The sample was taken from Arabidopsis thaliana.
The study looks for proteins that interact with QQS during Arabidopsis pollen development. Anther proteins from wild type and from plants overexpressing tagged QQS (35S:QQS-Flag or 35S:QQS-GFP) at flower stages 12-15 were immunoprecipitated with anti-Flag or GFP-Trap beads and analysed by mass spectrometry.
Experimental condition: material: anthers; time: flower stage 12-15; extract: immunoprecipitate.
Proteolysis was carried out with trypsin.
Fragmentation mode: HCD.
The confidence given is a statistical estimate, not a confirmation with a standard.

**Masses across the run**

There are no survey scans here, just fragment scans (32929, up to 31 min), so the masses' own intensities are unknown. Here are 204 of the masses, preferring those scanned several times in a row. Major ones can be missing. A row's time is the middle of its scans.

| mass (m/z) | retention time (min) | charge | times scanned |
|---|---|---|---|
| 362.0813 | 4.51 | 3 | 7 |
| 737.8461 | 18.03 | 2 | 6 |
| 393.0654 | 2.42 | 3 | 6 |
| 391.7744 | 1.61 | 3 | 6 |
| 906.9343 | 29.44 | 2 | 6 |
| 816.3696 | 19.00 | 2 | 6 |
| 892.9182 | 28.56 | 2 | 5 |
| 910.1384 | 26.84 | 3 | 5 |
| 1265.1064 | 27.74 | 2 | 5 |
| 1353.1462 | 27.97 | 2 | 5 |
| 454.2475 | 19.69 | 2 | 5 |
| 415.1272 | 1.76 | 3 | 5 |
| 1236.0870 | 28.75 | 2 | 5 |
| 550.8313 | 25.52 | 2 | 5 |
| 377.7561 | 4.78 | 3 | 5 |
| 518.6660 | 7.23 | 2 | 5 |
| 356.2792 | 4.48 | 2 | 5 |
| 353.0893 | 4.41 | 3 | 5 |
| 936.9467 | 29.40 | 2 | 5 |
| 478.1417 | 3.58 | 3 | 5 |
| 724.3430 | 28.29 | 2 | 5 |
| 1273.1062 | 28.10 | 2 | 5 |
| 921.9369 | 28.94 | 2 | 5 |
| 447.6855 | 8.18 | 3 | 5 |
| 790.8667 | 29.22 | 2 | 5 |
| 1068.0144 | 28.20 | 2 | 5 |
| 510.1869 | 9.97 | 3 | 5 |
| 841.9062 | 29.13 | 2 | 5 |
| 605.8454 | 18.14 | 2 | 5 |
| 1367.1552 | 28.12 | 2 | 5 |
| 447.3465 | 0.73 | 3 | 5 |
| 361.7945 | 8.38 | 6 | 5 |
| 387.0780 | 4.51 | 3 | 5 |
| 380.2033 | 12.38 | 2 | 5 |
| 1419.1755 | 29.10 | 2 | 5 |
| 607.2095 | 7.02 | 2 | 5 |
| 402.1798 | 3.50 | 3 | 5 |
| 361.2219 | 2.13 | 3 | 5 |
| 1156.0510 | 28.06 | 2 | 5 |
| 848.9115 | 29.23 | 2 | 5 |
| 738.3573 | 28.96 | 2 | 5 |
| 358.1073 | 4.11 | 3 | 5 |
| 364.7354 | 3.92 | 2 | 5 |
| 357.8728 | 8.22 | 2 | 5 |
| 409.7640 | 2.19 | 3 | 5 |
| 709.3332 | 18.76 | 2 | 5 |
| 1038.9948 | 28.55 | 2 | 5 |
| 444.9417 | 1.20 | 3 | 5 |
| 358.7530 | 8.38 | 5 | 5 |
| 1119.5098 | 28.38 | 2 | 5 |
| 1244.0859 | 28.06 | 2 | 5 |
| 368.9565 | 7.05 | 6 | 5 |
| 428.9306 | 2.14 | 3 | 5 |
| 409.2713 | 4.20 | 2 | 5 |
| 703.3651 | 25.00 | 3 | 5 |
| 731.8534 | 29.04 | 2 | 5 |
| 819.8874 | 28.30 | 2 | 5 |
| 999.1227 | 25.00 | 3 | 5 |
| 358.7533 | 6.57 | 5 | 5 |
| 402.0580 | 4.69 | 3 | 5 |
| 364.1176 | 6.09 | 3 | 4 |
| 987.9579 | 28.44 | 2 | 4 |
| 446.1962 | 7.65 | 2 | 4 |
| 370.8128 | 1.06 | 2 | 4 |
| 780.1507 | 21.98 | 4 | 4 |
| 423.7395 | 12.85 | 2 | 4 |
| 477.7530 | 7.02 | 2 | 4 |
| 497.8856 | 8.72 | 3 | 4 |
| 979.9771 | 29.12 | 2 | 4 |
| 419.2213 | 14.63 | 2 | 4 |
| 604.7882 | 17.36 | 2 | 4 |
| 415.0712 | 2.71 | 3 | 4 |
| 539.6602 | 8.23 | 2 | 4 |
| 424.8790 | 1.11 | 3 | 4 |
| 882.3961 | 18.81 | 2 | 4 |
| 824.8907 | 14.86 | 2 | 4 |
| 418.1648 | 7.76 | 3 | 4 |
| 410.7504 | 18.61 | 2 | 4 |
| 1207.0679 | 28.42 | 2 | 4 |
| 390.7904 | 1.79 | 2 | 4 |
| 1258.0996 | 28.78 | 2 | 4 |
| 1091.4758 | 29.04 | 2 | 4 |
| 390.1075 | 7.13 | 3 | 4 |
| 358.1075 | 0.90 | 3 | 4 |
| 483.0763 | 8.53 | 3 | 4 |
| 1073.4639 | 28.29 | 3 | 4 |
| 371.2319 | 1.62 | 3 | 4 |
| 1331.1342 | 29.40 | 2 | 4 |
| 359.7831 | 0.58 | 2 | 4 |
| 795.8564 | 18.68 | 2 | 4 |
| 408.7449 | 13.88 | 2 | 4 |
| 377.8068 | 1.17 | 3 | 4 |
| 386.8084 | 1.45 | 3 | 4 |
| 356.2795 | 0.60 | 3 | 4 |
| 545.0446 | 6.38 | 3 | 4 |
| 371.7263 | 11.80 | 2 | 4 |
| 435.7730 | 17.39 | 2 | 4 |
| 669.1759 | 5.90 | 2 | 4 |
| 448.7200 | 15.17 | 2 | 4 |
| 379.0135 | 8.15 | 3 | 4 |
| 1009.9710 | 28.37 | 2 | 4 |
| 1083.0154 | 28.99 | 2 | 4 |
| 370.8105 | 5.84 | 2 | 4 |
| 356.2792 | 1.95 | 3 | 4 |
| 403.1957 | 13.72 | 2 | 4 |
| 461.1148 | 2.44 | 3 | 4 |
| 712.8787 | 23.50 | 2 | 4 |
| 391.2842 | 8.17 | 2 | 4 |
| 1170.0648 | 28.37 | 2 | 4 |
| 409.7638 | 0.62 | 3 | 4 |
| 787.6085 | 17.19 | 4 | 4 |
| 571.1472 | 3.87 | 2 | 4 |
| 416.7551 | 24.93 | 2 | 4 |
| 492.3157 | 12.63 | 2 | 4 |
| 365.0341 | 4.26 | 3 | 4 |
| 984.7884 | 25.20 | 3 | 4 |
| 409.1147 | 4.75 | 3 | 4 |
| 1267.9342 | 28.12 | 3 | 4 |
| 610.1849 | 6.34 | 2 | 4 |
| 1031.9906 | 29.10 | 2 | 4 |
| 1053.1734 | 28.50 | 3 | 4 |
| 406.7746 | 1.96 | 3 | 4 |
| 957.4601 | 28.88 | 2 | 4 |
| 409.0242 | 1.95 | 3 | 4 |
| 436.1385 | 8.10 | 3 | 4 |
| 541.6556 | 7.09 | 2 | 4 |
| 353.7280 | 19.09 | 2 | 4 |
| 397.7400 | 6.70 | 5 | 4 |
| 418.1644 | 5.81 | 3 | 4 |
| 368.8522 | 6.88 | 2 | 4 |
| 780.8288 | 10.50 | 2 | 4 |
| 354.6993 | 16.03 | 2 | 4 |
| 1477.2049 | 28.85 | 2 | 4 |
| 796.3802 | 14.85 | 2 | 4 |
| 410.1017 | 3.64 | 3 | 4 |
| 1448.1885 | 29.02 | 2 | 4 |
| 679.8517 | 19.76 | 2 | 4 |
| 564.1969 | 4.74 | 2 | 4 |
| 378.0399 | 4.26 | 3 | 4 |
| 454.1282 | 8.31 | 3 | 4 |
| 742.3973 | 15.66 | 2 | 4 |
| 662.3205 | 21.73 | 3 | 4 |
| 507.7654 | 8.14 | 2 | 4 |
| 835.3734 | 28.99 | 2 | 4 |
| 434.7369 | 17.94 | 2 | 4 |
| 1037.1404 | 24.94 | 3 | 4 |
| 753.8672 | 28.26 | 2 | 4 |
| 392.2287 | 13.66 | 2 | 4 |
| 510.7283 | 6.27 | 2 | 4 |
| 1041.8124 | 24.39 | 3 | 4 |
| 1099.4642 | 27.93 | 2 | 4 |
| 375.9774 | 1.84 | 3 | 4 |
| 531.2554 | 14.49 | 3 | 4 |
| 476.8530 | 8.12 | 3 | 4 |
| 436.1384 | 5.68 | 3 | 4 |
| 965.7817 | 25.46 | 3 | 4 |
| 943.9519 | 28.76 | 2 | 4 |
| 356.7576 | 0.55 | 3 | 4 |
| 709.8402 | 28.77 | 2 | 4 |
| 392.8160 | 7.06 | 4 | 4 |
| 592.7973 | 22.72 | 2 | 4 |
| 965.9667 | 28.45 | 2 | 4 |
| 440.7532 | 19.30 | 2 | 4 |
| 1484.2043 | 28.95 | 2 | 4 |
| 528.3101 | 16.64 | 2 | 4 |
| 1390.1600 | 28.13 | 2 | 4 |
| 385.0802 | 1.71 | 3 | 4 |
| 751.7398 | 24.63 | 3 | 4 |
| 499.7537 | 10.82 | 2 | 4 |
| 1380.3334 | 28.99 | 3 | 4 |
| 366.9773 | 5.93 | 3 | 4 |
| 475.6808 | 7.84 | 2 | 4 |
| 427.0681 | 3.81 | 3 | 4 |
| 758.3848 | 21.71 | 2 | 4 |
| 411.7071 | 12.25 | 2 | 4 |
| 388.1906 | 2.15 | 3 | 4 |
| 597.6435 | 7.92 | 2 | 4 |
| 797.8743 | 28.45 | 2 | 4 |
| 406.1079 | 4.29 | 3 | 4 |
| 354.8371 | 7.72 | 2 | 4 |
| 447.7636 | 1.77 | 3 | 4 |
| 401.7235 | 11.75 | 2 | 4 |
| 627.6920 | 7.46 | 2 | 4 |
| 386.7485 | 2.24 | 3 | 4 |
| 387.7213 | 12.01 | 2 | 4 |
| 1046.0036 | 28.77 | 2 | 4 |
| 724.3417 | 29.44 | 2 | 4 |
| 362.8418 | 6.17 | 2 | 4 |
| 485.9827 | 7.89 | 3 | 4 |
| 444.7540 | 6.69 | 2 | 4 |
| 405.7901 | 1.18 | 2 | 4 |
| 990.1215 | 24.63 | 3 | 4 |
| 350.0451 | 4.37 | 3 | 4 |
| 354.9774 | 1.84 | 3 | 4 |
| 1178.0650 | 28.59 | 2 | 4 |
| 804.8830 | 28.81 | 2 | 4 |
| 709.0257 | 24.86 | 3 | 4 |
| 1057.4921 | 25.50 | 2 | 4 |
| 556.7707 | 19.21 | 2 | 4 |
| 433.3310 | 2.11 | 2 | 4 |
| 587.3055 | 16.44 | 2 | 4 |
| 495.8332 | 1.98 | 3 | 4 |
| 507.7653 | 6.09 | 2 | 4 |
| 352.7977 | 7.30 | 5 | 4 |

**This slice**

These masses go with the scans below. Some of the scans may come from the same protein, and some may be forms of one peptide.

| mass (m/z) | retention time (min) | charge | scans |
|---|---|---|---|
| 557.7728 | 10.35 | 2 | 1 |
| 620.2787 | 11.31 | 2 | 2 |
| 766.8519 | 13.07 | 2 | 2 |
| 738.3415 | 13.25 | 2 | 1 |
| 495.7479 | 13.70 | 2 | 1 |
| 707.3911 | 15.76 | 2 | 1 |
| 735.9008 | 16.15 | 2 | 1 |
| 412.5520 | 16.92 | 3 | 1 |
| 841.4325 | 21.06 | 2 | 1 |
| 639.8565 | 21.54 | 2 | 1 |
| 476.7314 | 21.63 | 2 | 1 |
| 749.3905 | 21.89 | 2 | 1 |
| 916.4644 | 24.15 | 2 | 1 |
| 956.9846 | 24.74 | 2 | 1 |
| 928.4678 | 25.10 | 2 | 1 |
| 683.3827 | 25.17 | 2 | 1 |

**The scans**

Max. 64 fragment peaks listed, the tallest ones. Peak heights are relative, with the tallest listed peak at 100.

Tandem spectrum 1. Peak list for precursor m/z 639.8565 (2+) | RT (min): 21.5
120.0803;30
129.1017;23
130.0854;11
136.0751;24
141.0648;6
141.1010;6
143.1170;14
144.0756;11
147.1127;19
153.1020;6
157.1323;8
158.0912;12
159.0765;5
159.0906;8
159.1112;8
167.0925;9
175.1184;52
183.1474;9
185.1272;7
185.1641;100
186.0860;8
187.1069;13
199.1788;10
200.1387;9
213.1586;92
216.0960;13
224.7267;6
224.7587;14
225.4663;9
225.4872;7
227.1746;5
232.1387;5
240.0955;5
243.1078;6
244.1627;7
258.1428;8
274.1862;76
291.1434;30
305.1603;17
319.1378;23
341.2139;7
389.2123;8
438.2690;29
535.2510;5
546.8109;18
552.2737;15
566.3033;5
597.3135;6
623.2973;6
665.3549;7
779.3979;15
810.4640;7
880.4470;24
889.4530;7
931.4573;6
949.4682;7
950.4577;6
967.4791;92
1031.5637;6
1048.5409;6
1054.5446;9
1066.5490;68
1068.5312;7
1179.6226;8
Best hit: VLVSTNLYDVR, 99%
From: At4g14930 (DL3505W, Q8LAM2)
Labelled peaks: 185.16: a2, 213.16: b2, 967.48: y8, 274.19: y2, 1066.55: y9, 175.12: y1, 880.45: y7, 136.08: imm. Y, 779.40: y6, 552.27: y4, 187.11: int. VS, 216.10: int. TN, 158.09: y1-NH3, 1179.62: y10, 389.21: y3, 159.11: int. VS-CO, 665.35: y5, 949.47: y8-H2O, 950.46: y8-NH3, 1048.54: y9-H2O, 535.25: y4-NH3

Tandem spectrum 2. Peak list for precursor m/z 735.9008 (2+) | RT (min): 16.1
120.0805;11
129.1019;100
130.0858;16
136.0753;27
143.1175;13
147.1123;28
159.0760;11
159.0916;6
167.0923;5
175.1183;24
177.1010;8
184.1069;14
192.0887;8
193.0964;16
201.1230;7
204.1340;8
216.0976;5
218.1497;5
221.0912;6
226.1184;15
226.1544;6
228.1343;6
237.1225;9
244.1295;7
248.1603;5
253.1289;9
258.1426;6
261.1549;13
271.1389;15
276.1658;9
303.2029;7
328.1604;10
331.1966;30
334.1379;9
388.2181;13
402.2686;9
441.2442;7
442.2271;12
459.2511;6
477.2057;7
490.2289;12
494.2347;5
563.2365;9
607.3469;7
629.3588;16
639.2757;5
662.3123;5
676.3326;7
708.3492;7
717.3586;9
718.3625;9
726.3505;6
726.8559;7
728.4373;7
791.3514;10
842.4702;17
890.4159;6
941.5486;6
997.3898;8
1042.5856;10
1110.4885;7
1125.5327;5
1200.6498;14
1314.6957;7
Best hit: (cam)-VNGTTVNVGIQPSK, 85%
From: Large ribosomal subunit protein uL24z (RPL26A, P51414)
Labelled peaks: 129.10: a1, 331.20: y3, 147.11: y1, 842.47: y8, 130.09: y1-NH3, 629.36: y6, 226.12: int. QP, 271.14: b2, 1200.65: y12, 442.23: y4-NH3, 159.08: int. GT, 1042.59: y10, 328.16: b3, 253.13: b2-H2O, 441.24: y4-H2O, 1314.70: y13, 201.12: int. TV, 459.25: y4

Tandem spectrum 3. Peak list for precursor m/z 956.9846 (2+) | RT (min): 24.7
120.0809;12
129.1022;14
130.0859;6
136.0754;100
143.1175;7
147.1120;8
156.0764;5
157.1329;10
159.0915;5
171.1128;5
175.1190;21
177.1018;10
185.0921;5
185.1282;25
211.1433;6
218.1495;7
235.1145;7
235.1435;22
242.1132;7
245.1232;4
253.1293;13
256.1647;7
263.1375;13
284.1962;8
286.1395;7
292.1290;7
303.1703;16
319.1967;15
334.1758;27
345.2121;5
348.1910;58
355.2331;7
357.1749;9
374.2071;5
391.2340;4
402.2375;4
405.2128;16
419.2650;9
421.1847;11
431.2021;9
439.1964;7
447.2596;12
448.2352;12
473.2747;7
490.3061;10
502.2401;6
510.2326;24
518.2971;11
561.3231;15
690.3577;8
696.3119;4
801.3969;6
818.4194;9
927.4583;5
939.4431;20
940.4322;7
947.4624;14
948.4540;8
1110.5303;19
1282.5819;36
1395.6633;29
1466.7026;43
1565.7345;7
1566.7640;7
Best hit: LAYVALD(cam)YEQELETAK, 90%
From: Actin-7 (ACT7, P53492)
Labelled peaks: 136.08: imm. Y, 348.19: b3, 1466.70: y12, 1282.58: y10, 1395.66: y11, 334.18: int. AYV, 185.13: b2, 235.14: int. YV-CO, 1110.53: y9, 405.21: int. AYVA, 561.32: y5, 319.20: y3, 947.46: y8, 129.10: y1-H2O, 263.14: int. YV, 448.24: y4, 447.26: b4, 518.30: b5, 157.13: a2, 419.27: a4, 818.42: y7, 357.17: int. ALD(cam), 147.11: y1, 690.36: y6, 284.20: int. VAL, 286.14: int. LD(cam), 218.15: y2, 143.12: int. VA-CO, 130.09: y1-NH3, 801.40: y7-NH3, 171.11: int. VA

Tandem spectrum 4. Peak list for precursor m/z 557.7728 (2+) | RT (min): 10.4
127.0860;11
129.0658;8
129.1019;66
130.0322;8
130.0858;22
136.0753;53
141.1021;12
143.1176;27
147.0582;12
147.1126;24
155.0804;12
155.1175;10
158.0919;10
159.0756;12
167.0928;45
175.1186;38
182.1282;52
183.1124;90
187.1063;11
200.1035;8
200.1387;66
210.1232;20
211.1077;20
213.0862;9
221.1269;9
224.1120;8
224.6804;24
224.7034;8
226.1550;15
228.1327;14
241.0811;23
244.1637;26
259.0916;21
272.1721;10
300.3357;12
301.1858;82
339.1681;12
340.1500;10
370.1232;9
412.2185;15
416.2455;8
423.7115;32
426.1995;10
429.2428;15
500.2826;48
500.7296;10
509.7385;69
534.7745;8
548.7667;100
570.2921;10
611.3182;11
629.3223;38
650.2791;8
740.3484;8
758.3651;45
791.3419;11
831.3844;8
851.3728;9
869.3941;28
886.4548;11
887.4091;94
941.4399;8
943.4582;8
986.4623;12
Best hit: QVEEEAQGPK, 99%
From: At4g14930 (DL3505W, Q8LAM2)
Labelled peaks: 548.77: precursor-H2O(2+), 887.41: y8, 301.19: y3, 200.14: a2, 129.10: y1-H2O, 500.28: y5, 758.37: y7, 629.32: y6, 869.39: y8-H2O, 244.16: y2, 147.11: y1, 241.08: int. EE-H2O, 130.09: y1-NH3, 259.09: int. EE, 211.11: b2-NH3, 210.12: b2-H2O, 429.24: y4, 226.16: y2-H2O, 412.22: y4-NH3, 228.13: b2, 986.46: y9, 155.08: int. GP, 339.17: b3-H2O, 611.32: y6-H2O, 127.09: int. GP-CO, 340.15: b3-NH3, 200.10: int. AQ, 740.35: y7-H2O

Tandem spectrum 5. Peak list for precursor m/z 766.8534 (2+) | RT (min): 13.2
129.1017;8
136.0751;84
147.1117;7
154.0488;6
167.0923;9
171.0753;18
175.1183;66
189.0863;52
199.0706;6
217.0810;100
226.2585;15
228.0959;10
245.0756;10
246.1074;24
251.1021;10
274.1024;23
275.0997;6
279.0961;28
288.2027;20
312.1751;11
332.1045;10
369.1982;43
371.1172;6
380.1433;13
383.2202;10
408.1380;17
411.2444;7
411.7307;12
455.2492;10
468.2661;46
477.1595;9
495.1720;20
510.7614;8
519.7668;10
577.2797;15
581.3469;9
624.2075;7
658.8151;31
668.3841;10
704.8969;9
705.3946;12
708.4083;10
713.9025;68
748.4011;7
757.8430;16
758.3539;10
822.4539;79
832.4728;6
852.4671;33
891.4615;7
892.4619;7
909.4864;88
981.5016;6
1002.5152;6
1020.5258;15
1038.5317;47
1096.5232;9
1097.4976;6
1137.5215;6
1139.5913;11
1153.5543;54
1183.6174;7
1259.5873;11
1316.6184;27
Best hit: SEYDESGPSIVH(cam)R, 75%
From: Actin-7 (ACT7, P53492), if the peptide is right
Labelled peaks: 217.08: b2, 909.49: y8, 136.08: imm. Y, 822.45: y7, 175.12: y1, 1153.55: y10, 189.09: a2, 1038.53: y9, 468.27: y3, 369.20: y2, 658.82: y11(2+), 279.10: int. YD, 1316.62: y11, 274.10: int. ESG, 495.17: b4, 408.14: int. EYD, 757.84: precursor-H2O(2+), 1020.53: y9-H2O, 577.28: y10(2+), 380.14: b3, 411.73: y7(2+), 455.25: y8(2+), 519.77: y9(2+), 245.08: int. DE, 383.22: y6(2+), 668.38: y5, 251.10: int. YD-CO, 581.35: y4, 477.16: b4-H2O, 510.76: y9-H2O(2+), 892.46: y8-NH3, 748.40: y6-NH3, 624.21: b5, 199.07: b2-H2O

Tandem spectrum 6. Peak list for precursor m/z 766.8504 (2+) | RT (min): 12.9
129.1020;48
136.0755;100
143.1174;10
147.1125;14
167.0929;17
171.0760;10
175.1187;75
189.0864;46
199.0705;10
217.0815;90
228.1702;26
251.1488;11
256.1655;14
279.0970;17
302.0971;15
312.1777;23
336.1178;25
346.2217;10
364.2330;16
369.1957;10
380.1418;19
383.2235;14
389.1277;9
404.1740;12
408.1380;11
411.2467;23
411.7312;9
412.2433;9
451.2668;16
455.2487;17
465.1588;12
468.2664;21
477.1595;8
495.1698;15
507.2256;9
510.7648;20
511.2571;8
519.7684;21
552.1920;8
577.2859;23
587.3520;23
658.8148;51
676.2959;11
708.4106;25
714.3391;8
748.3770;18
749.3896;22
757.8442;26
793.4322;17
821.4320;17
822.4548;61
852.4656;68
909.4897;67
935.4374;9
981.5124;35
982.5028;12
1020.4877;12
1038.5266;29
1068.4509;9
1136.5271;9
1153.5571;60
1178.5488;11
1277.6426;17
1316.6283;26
Best hit: SEYDESGPSIVH(cam)R, 40%
From: Actin-7 (ACT7, P53492), if the peptide is right
Labelled peaks: 136.08: imm. Y, 217.08: b2, 175.12: y1, 909.49: y8, 822.45: y7, 1153.56: y10, 658.81: y11(2+), 189.09: a2, 1038.53: y9, 757.84: precursor-H2O(2+), 1316.63: y11, 577.29: y10(2+), 468.27: y3, 519.77: y9(2+), 510.76: y9-H2O(2+), 380.14: b3, 279.10: int. YD, 455.25: y8(2+), 495.17: b4, 383.22: y6(2+), 408.14: int. EYD, 199.07: b2-H2O, 369.20: y2, 1136.53: y10-NH3, 411.73: y7(2+), 389.13: int. DESG, 511.26: y9-NH3(2+), 477.16: b4-H2O

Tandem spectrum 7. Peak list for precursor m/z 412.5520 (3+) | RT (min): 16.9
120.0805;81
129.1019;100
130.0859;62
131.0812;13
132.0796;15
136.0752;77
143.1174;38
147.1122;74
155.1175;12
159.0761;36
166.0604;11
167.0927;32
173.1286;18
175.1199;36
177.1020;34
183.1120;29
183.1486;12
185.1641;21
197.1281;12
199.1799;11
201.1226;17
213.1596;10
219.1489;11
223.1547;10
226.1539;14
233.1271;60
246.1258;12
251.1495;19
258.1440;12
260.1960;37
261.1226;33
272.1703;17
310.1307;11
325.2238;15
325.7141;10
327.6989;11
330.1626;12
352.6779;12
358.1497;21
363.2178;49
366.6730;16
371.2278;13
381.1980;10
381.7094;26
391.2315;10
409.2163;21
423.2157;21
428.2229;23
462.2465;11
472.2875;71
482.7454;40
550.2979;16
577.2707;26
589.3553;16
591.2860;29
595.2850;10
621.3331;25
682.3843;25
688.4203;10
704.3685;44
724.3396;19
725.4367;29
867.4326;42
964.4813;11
Best hit: TGLPYIYH(cam)SK, 75%
From: UDP-arabinopyranose mutase 2 (RGP2, Q9LFW1) (or a close relative), if the peptide is right
Labelled peaks: 129.10: y1-H2O, 136.08: imm. Y, 147.11: y1, 130.09: y1-NH3, 704.37: y5, 867.43: y6, 482.75: y7(2+), 159.08: b2, 591.29: y4, 428.22: y3, 131.08: a2, 964.48: y7

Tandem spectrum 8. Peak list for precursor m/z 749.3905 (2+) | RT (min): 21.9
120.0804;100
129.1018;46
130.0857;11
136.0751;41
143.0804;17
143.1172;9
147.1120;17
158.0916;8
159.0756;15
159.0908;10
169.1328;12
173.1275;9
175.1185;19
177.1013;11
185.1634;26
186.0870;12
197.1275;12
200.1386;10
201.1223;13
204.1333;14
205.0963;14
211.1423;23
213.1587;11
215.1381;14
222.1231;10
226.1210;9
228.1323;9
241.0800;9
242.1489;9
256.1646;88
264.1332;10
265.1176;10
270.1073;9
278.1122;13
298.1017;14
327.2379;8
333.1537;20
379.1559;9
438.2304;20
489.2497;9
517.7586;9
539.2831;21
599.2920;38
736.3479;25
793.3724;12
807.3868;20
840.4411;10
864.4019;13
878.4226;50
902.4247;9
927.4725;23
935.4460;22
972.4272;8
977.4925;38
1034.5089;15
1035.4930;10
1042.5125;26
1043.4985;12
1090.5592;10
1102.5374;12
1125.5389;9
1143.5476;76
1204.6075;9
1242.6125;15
Best hit: AALVTDSSTLTSFGK, 99%
From: hypothetical protein (AT9943_LOCUS18922, A0A7G2FBZ1)
Labelled peaks: 120.08: imm. F, 256.16: b3, 1143.55: y11, 129.10: y1-H2O, 927.47: y9, 539.28: y5, 438.23: y4, 143.08: b2, 147.11: y1, 1242.61: y12, 204.13: y2, 130.09: y1-NH3, 840.44: y8, 1125.54: y11-H2O

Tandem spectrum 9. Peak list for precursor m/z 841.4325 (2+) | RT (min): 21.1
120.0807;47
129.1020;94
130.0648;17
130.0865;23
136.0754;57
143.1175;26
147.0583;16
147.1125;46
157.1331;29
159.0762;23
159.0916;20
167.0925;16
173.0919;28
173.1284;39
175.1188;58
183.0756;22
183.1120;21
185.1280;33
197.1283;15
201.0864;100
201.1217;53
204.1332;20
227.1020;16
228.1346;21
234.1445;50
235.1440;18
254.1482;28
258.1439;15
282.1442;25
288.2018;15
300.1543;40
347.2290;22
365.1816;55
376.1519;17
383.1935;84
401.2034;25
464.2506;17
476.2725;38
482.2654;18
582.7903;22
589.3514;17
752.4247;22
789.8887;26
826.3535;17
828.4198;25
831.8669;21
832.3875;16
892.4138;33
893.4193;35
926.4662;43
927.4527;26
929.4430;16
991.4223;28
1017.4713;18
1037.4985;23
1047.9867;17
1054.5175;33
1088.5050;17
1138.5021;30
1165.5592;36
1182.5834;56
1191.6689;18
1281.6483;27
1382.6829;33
Best hit: EAVTVQQC(pam)YIELSK, 90%
From: UDP-arabinopyranose mutase 2 (RGP2, Q9LFW1)
Labelled peaks: 201.09: b2, 129.10: y1-H2O, 383.19: b4-H2O, 136.08: imm. Y, 1182.58: y9, 201.12: int. VT, 234.14: y2, 147.11: y1, 926.47: y7, 300.15: b3, 173.13: int. VT-CO, 476.27: y4, 1165.56: y9-NH3, 1054.52: y8, 1382.68: y11, 173.09: a2, 1281.65: y10, 282.14: b3-H2O, 401.20: b4, 130.09: y1-NH3, 1037.50: y8-NH3, 347.23: y3, 752.42: y6, 183.08: b2-H2O, 582.79: y9-H2O(2+), 183.11: int. VT-H2O, 228.13: int. VQ, 482.27: b5-H2O, 589.35: y5

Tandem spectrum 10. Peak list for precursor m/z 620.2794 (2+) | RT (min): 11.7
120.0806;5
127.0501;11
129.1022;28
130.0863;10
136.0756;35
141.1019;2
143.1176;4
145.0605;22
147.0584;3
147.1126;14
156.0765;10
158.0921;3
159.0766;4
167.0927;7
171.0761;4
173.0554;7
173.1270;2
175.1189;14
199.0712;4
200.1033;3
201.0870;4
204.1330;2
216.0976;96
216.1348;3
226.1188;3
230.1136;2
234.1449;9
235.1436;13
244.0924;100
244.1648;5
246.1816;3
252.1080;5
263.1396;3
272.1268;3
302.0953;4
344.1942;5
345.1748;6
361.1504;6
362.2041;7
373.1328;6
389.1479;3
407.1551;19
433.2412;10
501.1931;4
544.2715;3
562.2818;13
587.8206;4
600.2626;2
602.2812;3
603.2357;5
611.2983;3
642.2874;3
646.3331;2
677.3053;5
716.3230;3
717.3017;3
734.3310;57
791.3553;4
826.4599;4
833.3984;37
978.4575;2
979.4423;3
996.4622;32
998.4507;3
Best hit: (cam)-DAYVGDEAQSK, 65%; D(cam)AYVGDEAQSK, 25%
From: Actin-7 (ACT7, P53492) (or a close relative)
Labelled peaks for the leading candidate: 244.09: b2, 216.10: a2, 734.33: y7, 833.40: y8, 136.08: imm. Y, 996.46: y9, 129.10: y1-H2O, 145.06: a1, 407.16: b3, 147.11: y1, 562.28: y5, 235.14: int. YV-CO, 433.24: y4, 130.09: y1-NH3, 234.14: y2, 173.06: b1, 362.20: y3, 345.17: y3-NH3, 373.13: int. GDEA, 344.19: y3-H2O, 677.31: y6, 302.10: int. GDE, 201.09: int. EA, 216.13: y2-H2O, 263.14: int. YV, 389.15: b3-H2O, 716.32: y7-H2O, 979.44: y9-NH3, 200.10: int. AQ, 544.27: y5-H2O, 717.30: y7-NH3, 978.46: y9-H2O

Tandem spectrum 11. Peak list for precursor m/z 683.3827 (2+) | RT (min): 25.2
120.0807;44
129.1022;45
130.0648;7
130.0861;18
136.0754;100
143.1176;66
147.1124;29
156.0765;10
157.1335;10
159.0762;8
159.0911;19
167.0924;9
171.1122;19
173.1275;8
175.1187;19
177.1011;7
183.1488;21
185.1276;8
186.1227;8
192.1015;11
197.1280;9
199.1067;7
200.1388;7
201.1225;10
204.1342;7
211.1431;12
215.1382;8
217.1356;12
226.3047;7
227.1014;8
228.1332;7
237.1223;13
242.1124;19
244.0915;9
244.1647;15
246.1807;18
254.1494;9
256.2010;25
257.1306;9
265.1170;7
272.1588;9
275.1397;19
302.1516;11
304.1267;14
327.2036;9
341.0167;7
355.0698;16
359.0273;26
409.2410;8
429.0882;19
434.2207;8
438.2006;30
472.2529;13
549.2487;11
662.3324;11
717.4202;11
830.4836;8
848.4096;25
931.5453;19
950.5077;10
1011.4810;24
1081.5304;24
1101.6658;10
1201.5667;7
Best hit: YTGITLSIEQLK, 90%
From: Amine oxidase domain-containing protein (At3g23530, A0A654FBA2)
Labelled peaks: 136.08: imm. Y, 129.10: y1-H2O, 147.11: y1, 931.55: y8, 130.09: y1-NH3, 304.13: b3-H2O, 237.12: a2, 717.42: y6, 1101.67: y10, 272.16: int. TGI, 254.15: int. TGI-H2O, 830.48: y7, 265.12: b2

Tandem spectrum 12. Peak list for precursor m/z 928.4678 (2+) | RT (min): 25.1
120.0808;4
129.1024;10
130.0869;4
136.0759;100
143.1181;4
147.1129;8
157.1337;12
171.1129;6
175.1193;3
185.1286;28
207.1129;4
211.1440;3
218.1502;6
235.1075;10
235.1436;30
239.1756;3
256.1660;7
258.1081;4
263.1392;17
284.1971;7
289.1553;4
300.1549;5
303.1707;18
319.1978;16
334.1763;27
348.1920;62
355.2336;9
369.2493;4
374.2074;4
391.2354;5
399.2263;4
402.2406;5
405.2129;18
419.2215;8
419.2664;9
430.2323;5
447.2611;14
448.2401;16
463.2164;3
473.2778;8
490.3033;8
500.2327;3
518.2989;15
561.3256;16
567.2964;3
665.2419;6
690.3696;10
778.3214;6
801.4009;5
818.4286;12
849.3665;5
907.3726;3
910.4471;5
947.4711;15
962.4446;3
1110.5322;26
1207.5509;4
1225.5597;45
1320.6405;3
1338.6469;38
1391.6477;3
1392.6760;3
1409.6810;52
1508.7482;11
Relative to scan 3, this peptide measures about 57.03 Da lighter. The peaks in common include that scan's y2, y3, y4, y5, y6, y7, y8 and y9. Shifted by that mass: scan 3's y10 to 1225.56, y11 to 1338.65, y12 to 1409.68.
Best hit: LAYVALDYEQELETAK, 99%
From: Actin-7 (ACT7, P53492)
Labelled peaks: 136.08: imm. Y, 348.19: b3, 1409.68: y12, 1225.56: y10, 1338.65: y11, 235.14: int. YV-CO, 185.13: b2, 334.18: int. AYV, 1110.53: y9, 405.21: int. AYVA, 263.14: int. YV, 319.20: y3, 561.33: y5, 448.24: y4, 947.47: y8, 518.30: b5, 447.26: b4, 818.43: y7, 157.13: a2, 1508.75: y13, 129.10: y1-H2O, 690.37: y6, 235.11: int. AY, 419.27: a4, 147.11: y1, 490.30: a5, 284.20: int. VAL, 218.15: y2, 171.11: int. VA, 430.23: y4-H2O, 801.40: y7-NH3, 300.15: int. ALD, 143.12: int. VA-CO, 399.23: int. VALD, 130.09: y1-NH3, 207.11: int. AY-CO, 1207.55: y10-H2O, 258.11: int. EQ, 1320.64: y11-H2O, 500.23: int. EQEL, 463.22: int. ALDY

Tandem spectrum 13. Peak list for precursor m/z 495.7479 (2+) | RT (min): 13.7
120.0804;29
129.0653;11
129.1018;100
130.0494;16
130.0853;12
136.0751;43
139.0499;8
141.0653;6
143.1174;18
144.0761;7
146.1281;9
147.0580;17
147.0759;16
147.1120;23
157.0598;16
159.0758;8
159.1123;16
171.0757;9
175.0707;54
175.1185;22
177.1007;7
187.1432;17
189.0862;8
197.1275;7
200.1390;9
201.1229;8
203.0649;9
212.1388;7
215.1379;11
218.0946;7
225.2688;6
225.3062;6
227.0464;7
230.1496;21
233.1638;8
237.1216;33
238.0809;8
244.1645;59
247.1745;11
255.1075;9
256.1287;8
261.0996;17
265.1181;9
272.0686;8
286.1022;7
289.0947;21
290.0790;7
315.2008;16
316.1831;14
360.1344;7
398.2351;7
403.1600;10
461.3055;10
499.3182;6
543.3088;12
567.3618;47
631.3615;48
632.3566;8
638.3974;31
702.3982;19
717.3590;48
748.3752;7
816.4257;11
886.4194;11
Best hit: no confident match

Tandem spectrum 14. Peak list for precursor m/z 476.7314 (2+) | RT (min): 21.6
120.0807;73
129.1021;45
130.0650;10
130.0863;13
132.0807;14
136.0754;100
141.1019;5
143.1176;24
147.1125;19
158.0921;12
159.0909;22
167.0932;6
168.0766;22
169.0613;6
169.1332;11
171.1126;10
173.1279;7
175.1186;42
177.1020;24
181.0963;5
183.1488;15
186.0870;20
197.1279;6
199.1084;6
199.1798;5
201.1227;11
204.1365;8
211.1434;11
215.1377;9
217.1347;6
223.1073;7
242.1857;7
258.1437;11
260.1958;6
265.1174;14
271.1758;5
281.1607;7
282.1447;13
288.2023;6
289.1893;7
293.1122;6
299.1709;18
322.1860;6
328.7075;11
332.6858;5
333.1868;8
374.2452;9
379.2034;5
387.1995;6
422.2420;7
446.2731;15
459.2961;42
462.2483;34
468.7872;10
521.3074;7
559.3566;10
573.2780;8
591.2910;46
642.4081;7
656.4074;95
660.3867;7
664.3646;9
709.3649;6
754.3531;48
Best hit: TPYEC(pam)LR, 90%
From: Uncharacterized protein (C24_LOCUS7333, A0A5S9WX28)
Labelled peaks: 136.08: imm. Y, 754.35: y5, 591.29: y4, 175.12: y1, 462.25: y3, 158.09: y1-NH3, 171.11: a2, 573.28: y4-H2O, 288.20: y2, 199.11: b2, 181.10: b2-H2O, 271.18: y2-NH3

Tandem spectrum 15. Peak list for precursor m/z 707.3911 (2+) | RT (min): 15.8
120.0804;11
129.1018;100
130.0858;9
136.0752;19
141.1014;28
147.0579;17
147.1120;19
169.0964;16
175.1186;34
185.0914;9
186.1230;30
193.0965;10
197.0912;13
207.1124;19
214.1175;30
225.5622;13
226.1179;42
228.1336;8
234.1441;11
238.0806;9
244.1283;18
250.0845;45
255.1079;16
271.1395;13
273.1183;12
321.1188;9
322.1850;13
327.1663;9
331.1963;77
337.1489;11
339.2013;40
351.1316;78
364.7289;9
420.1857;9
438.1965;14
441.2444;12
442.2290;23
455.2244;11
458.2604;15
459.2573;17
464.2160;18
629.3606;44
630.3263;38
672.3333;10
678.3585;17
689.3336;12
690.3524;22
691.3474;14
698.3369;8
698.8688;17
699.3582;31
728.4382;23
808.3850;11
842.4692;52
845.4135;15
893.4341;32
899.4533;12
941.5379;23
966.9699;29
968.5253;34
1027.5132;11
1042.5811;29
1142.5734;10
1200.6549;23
Relative to scan 2, this peptide measures about 57.02 Da lighter. The peaks in common include scan 2's y1, y3, y4, y6, y8, y10 and y12. Shifted by that mass: scan 2's b2 to 214.12, b3 to 271.14.
Best hit: VNGTTVNVGIQPSK, 99%
From: Large ribosomal subunit protein uL24z (RPL26A, P51414)
Labelled peaks: 129.10: y1-H2O, 331.20: y3, 842.47: y8, 629.36: y6, 339.20: int. IQP, 214.12: b2, 186.12: a2, 1042.58: y10, 941.54: y9, 1200.65: y12, 442.23: y4-NH3, 147.11: y1, 698.87: precursor-NH3(2+), 459.26: y4, 255.11: int. NGT-H2O, 271.14: b3, 197.09: b2-NH3, 441.24: y4-H2O, 273.12: int. NGT, 234.14: y2, 455.22: b5-H2O, 130.09: y1-NH3

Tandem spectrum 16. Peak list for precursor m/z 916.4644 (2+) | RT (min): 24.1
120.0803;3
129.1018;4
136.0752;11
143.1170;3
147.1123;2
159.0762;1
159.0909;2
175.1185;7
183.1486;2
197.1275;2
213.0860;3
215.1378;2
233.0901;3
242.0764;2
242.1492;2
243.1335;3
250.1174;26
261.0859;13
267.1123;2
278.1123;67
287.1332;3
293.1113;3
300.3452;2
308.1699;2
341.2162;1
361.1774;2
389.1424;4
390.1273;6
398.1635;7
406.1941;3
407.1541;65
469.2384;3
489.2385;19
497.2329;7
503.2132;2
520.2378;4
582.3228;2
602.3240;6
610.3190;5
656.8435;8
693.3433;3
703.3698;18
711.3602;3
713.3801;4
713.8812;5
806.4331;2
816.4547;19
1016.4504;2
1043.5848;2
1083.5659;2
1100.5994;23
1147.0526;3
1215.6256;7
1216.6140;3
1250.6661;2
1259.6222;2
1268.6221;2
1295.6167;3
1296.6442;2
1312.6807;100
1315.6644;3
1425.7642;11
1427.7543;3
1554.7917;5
Best hit: NYELPDGQVITIGAE(cam)R, 85%
From: Actin-7 (ACT7, P53492) (or a close relative)
Labelled peaks: 1312.68: y12, 278.11: b2, 407.15: b3, 250.12: a2, 1100.60: y10, 489.24: y4, 816.45: y7, 703.37: y6, 261.09: b2-NH3, 136.08: imm. Y, 1425.76: y13, 656.84: y12(2+), 398.16: int. PDGQ, 1215.63: y11, 497.23: int. PDGQV, 175.12: y1, 390.13: b3-NH3, 602.32: y5, 610.32: int. PDGQVI, 713.88: y13(2+) iso1, 1554.79: y14, 389.14: b3-H2O, 520.24: b4, 713.38: y13(2+), 293.11: int. YE, 213.09: int. PD, 406.19: int. YEL, 243.13: int. EL, 242.15: int. IGA, 215.14: int. IT, 197.13: int. IT-H2O, 1083.57: y10-NH3, 361.18: y2, 503.21: b4-NH3, 1043.58: y9, 341.22: int. QVI

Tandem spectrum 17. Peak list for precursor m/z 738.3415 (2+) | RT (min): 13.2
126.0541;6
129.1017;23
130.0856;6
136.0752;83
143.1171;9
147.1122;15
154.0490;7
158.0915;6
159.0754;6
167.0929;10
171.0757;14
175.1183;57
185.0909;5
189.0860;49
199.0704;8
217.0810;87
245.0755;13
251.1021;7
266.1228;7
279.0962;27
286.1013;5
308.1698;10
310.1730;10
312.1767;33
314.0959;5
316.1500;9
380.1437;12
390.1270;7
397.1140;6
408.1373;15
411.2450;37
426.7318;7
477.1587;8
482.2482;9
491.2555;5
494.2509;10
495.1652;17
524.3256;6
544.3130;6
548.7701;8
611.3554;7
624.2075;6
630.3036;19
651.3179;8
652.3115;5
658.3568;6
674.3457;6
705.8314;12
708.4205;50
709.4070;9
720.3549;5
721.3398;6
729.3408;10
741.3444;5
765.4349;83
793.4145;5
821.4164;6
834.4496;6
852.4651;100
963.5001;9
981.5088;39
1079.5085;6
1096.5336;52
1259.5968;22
Best hit: SEYDESGPSIVHR, 99%
From: Actin-7 (ACT7, P53492)
Labelled peaks: 852.47: y8, 217.08: b2, 136.08: imm. Y, 765.43: y7, 175.12: y1, 1096.53: y10, 708.42: y6, 189.09: a2, 981.51: y9, 411.25: y3, 312.18: y2, 279.10: int. YD, 1259.60: y11, 630.30: y11(2+), 495.17: b4, 408.14: int. EYD, 245.08: int. DE, 380.14: b3, 729.34: precursor-H2O(2+), 482.25: y9-H2O(2+), 963.50: y9-H2O, 199.07: b2-H2O, 477.16: b4-H2O, 548.77: y10(2+), 251.10: int. YD-CO, 390.13: int. EYD-H2O, 426.73: y8(2+), 611.36: y5, 1079.51: y10-NH3, 158.09: y1-NH3, 524.33: y4, 624.21: b5, 834.45: y8-H2O, 491.26: y9(2+), 185.09: int. PS

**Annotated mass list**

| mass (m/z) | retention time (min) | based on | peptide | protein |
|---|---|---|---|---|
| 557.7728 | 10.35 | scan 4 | QVEEEAQGPK | At4g14930 (Q8LAM2) |
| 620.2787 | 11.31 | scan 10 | (cam)-DAYVGDEAQSK (site uncertain) | ACT7 (or a close relative) |
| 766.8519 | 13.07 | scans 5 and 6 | SEYDESGPSIVH(cam)R (uncertain) | ACT7, if the peptide is right |
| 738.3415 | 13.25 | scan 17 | SEYDESGPSIVHR | ACT7 |
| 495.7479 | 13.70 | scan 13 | not assigned | - |
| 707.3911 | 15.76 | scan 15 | VNGTTVNVGIQPSK | RPL26A |
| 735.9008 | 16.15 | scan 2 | (cam)-VNGTTVNVGIQPSK | RPL26A |
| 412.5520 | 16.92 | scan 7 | TGLPYIYH(cam)SK (uncertain) | RGP2 (or a close relative), if the peptide is right |
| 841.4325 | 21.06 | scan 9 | EAVTVQQC(pam)YIELSK | RGP2 |
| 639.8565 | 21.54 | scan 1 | VLVSTNLYDVR | At4g14930 (Q8LAM2) |
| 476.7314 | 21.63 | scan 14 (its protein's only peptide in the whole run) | TPYEC(pam)LR | Uncharacterized protein (A0A5S9WX28) (rests on one peptide) |
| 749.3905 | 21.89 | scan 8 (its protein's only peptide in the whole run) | AALVTDSSTLTSFGK | hypothetical protein (A0A7G2FBZ1) (rests on one peptide) |
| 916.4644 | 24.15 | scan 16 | NYELPDGQVITIGAE(cam)R | ACT7 (or a close relative) |
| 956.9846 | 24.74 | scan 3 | LAYVALD(cam)YEQELETAK | ACT7 |
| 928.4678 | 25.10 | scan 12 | LAYVALDYEQELETAK | ACT7 |
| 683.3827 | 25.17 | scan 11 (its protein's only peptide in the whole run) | YTGITLSIEQLK | Amine oxidase domain-containing protein (A0A654FBA2) (rests on one peptide) |

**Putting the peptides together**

- Scans 1 and 4: 2 peptides of At4g14930 (DL3505W, Q8LAM2). These scans cover residues 35-45 and 216-225 of its 315 residues.
- Scans 3, 10, 12, 16 and 17: 4 peptides of Actin-7 (ACT7, P53492). These scans cover residues 53-63, 218-233, 241-256 and 362-374 of its 377 residues. 2 of the peptides could also come from a close relative. Scans 5 and 6 may belong here too.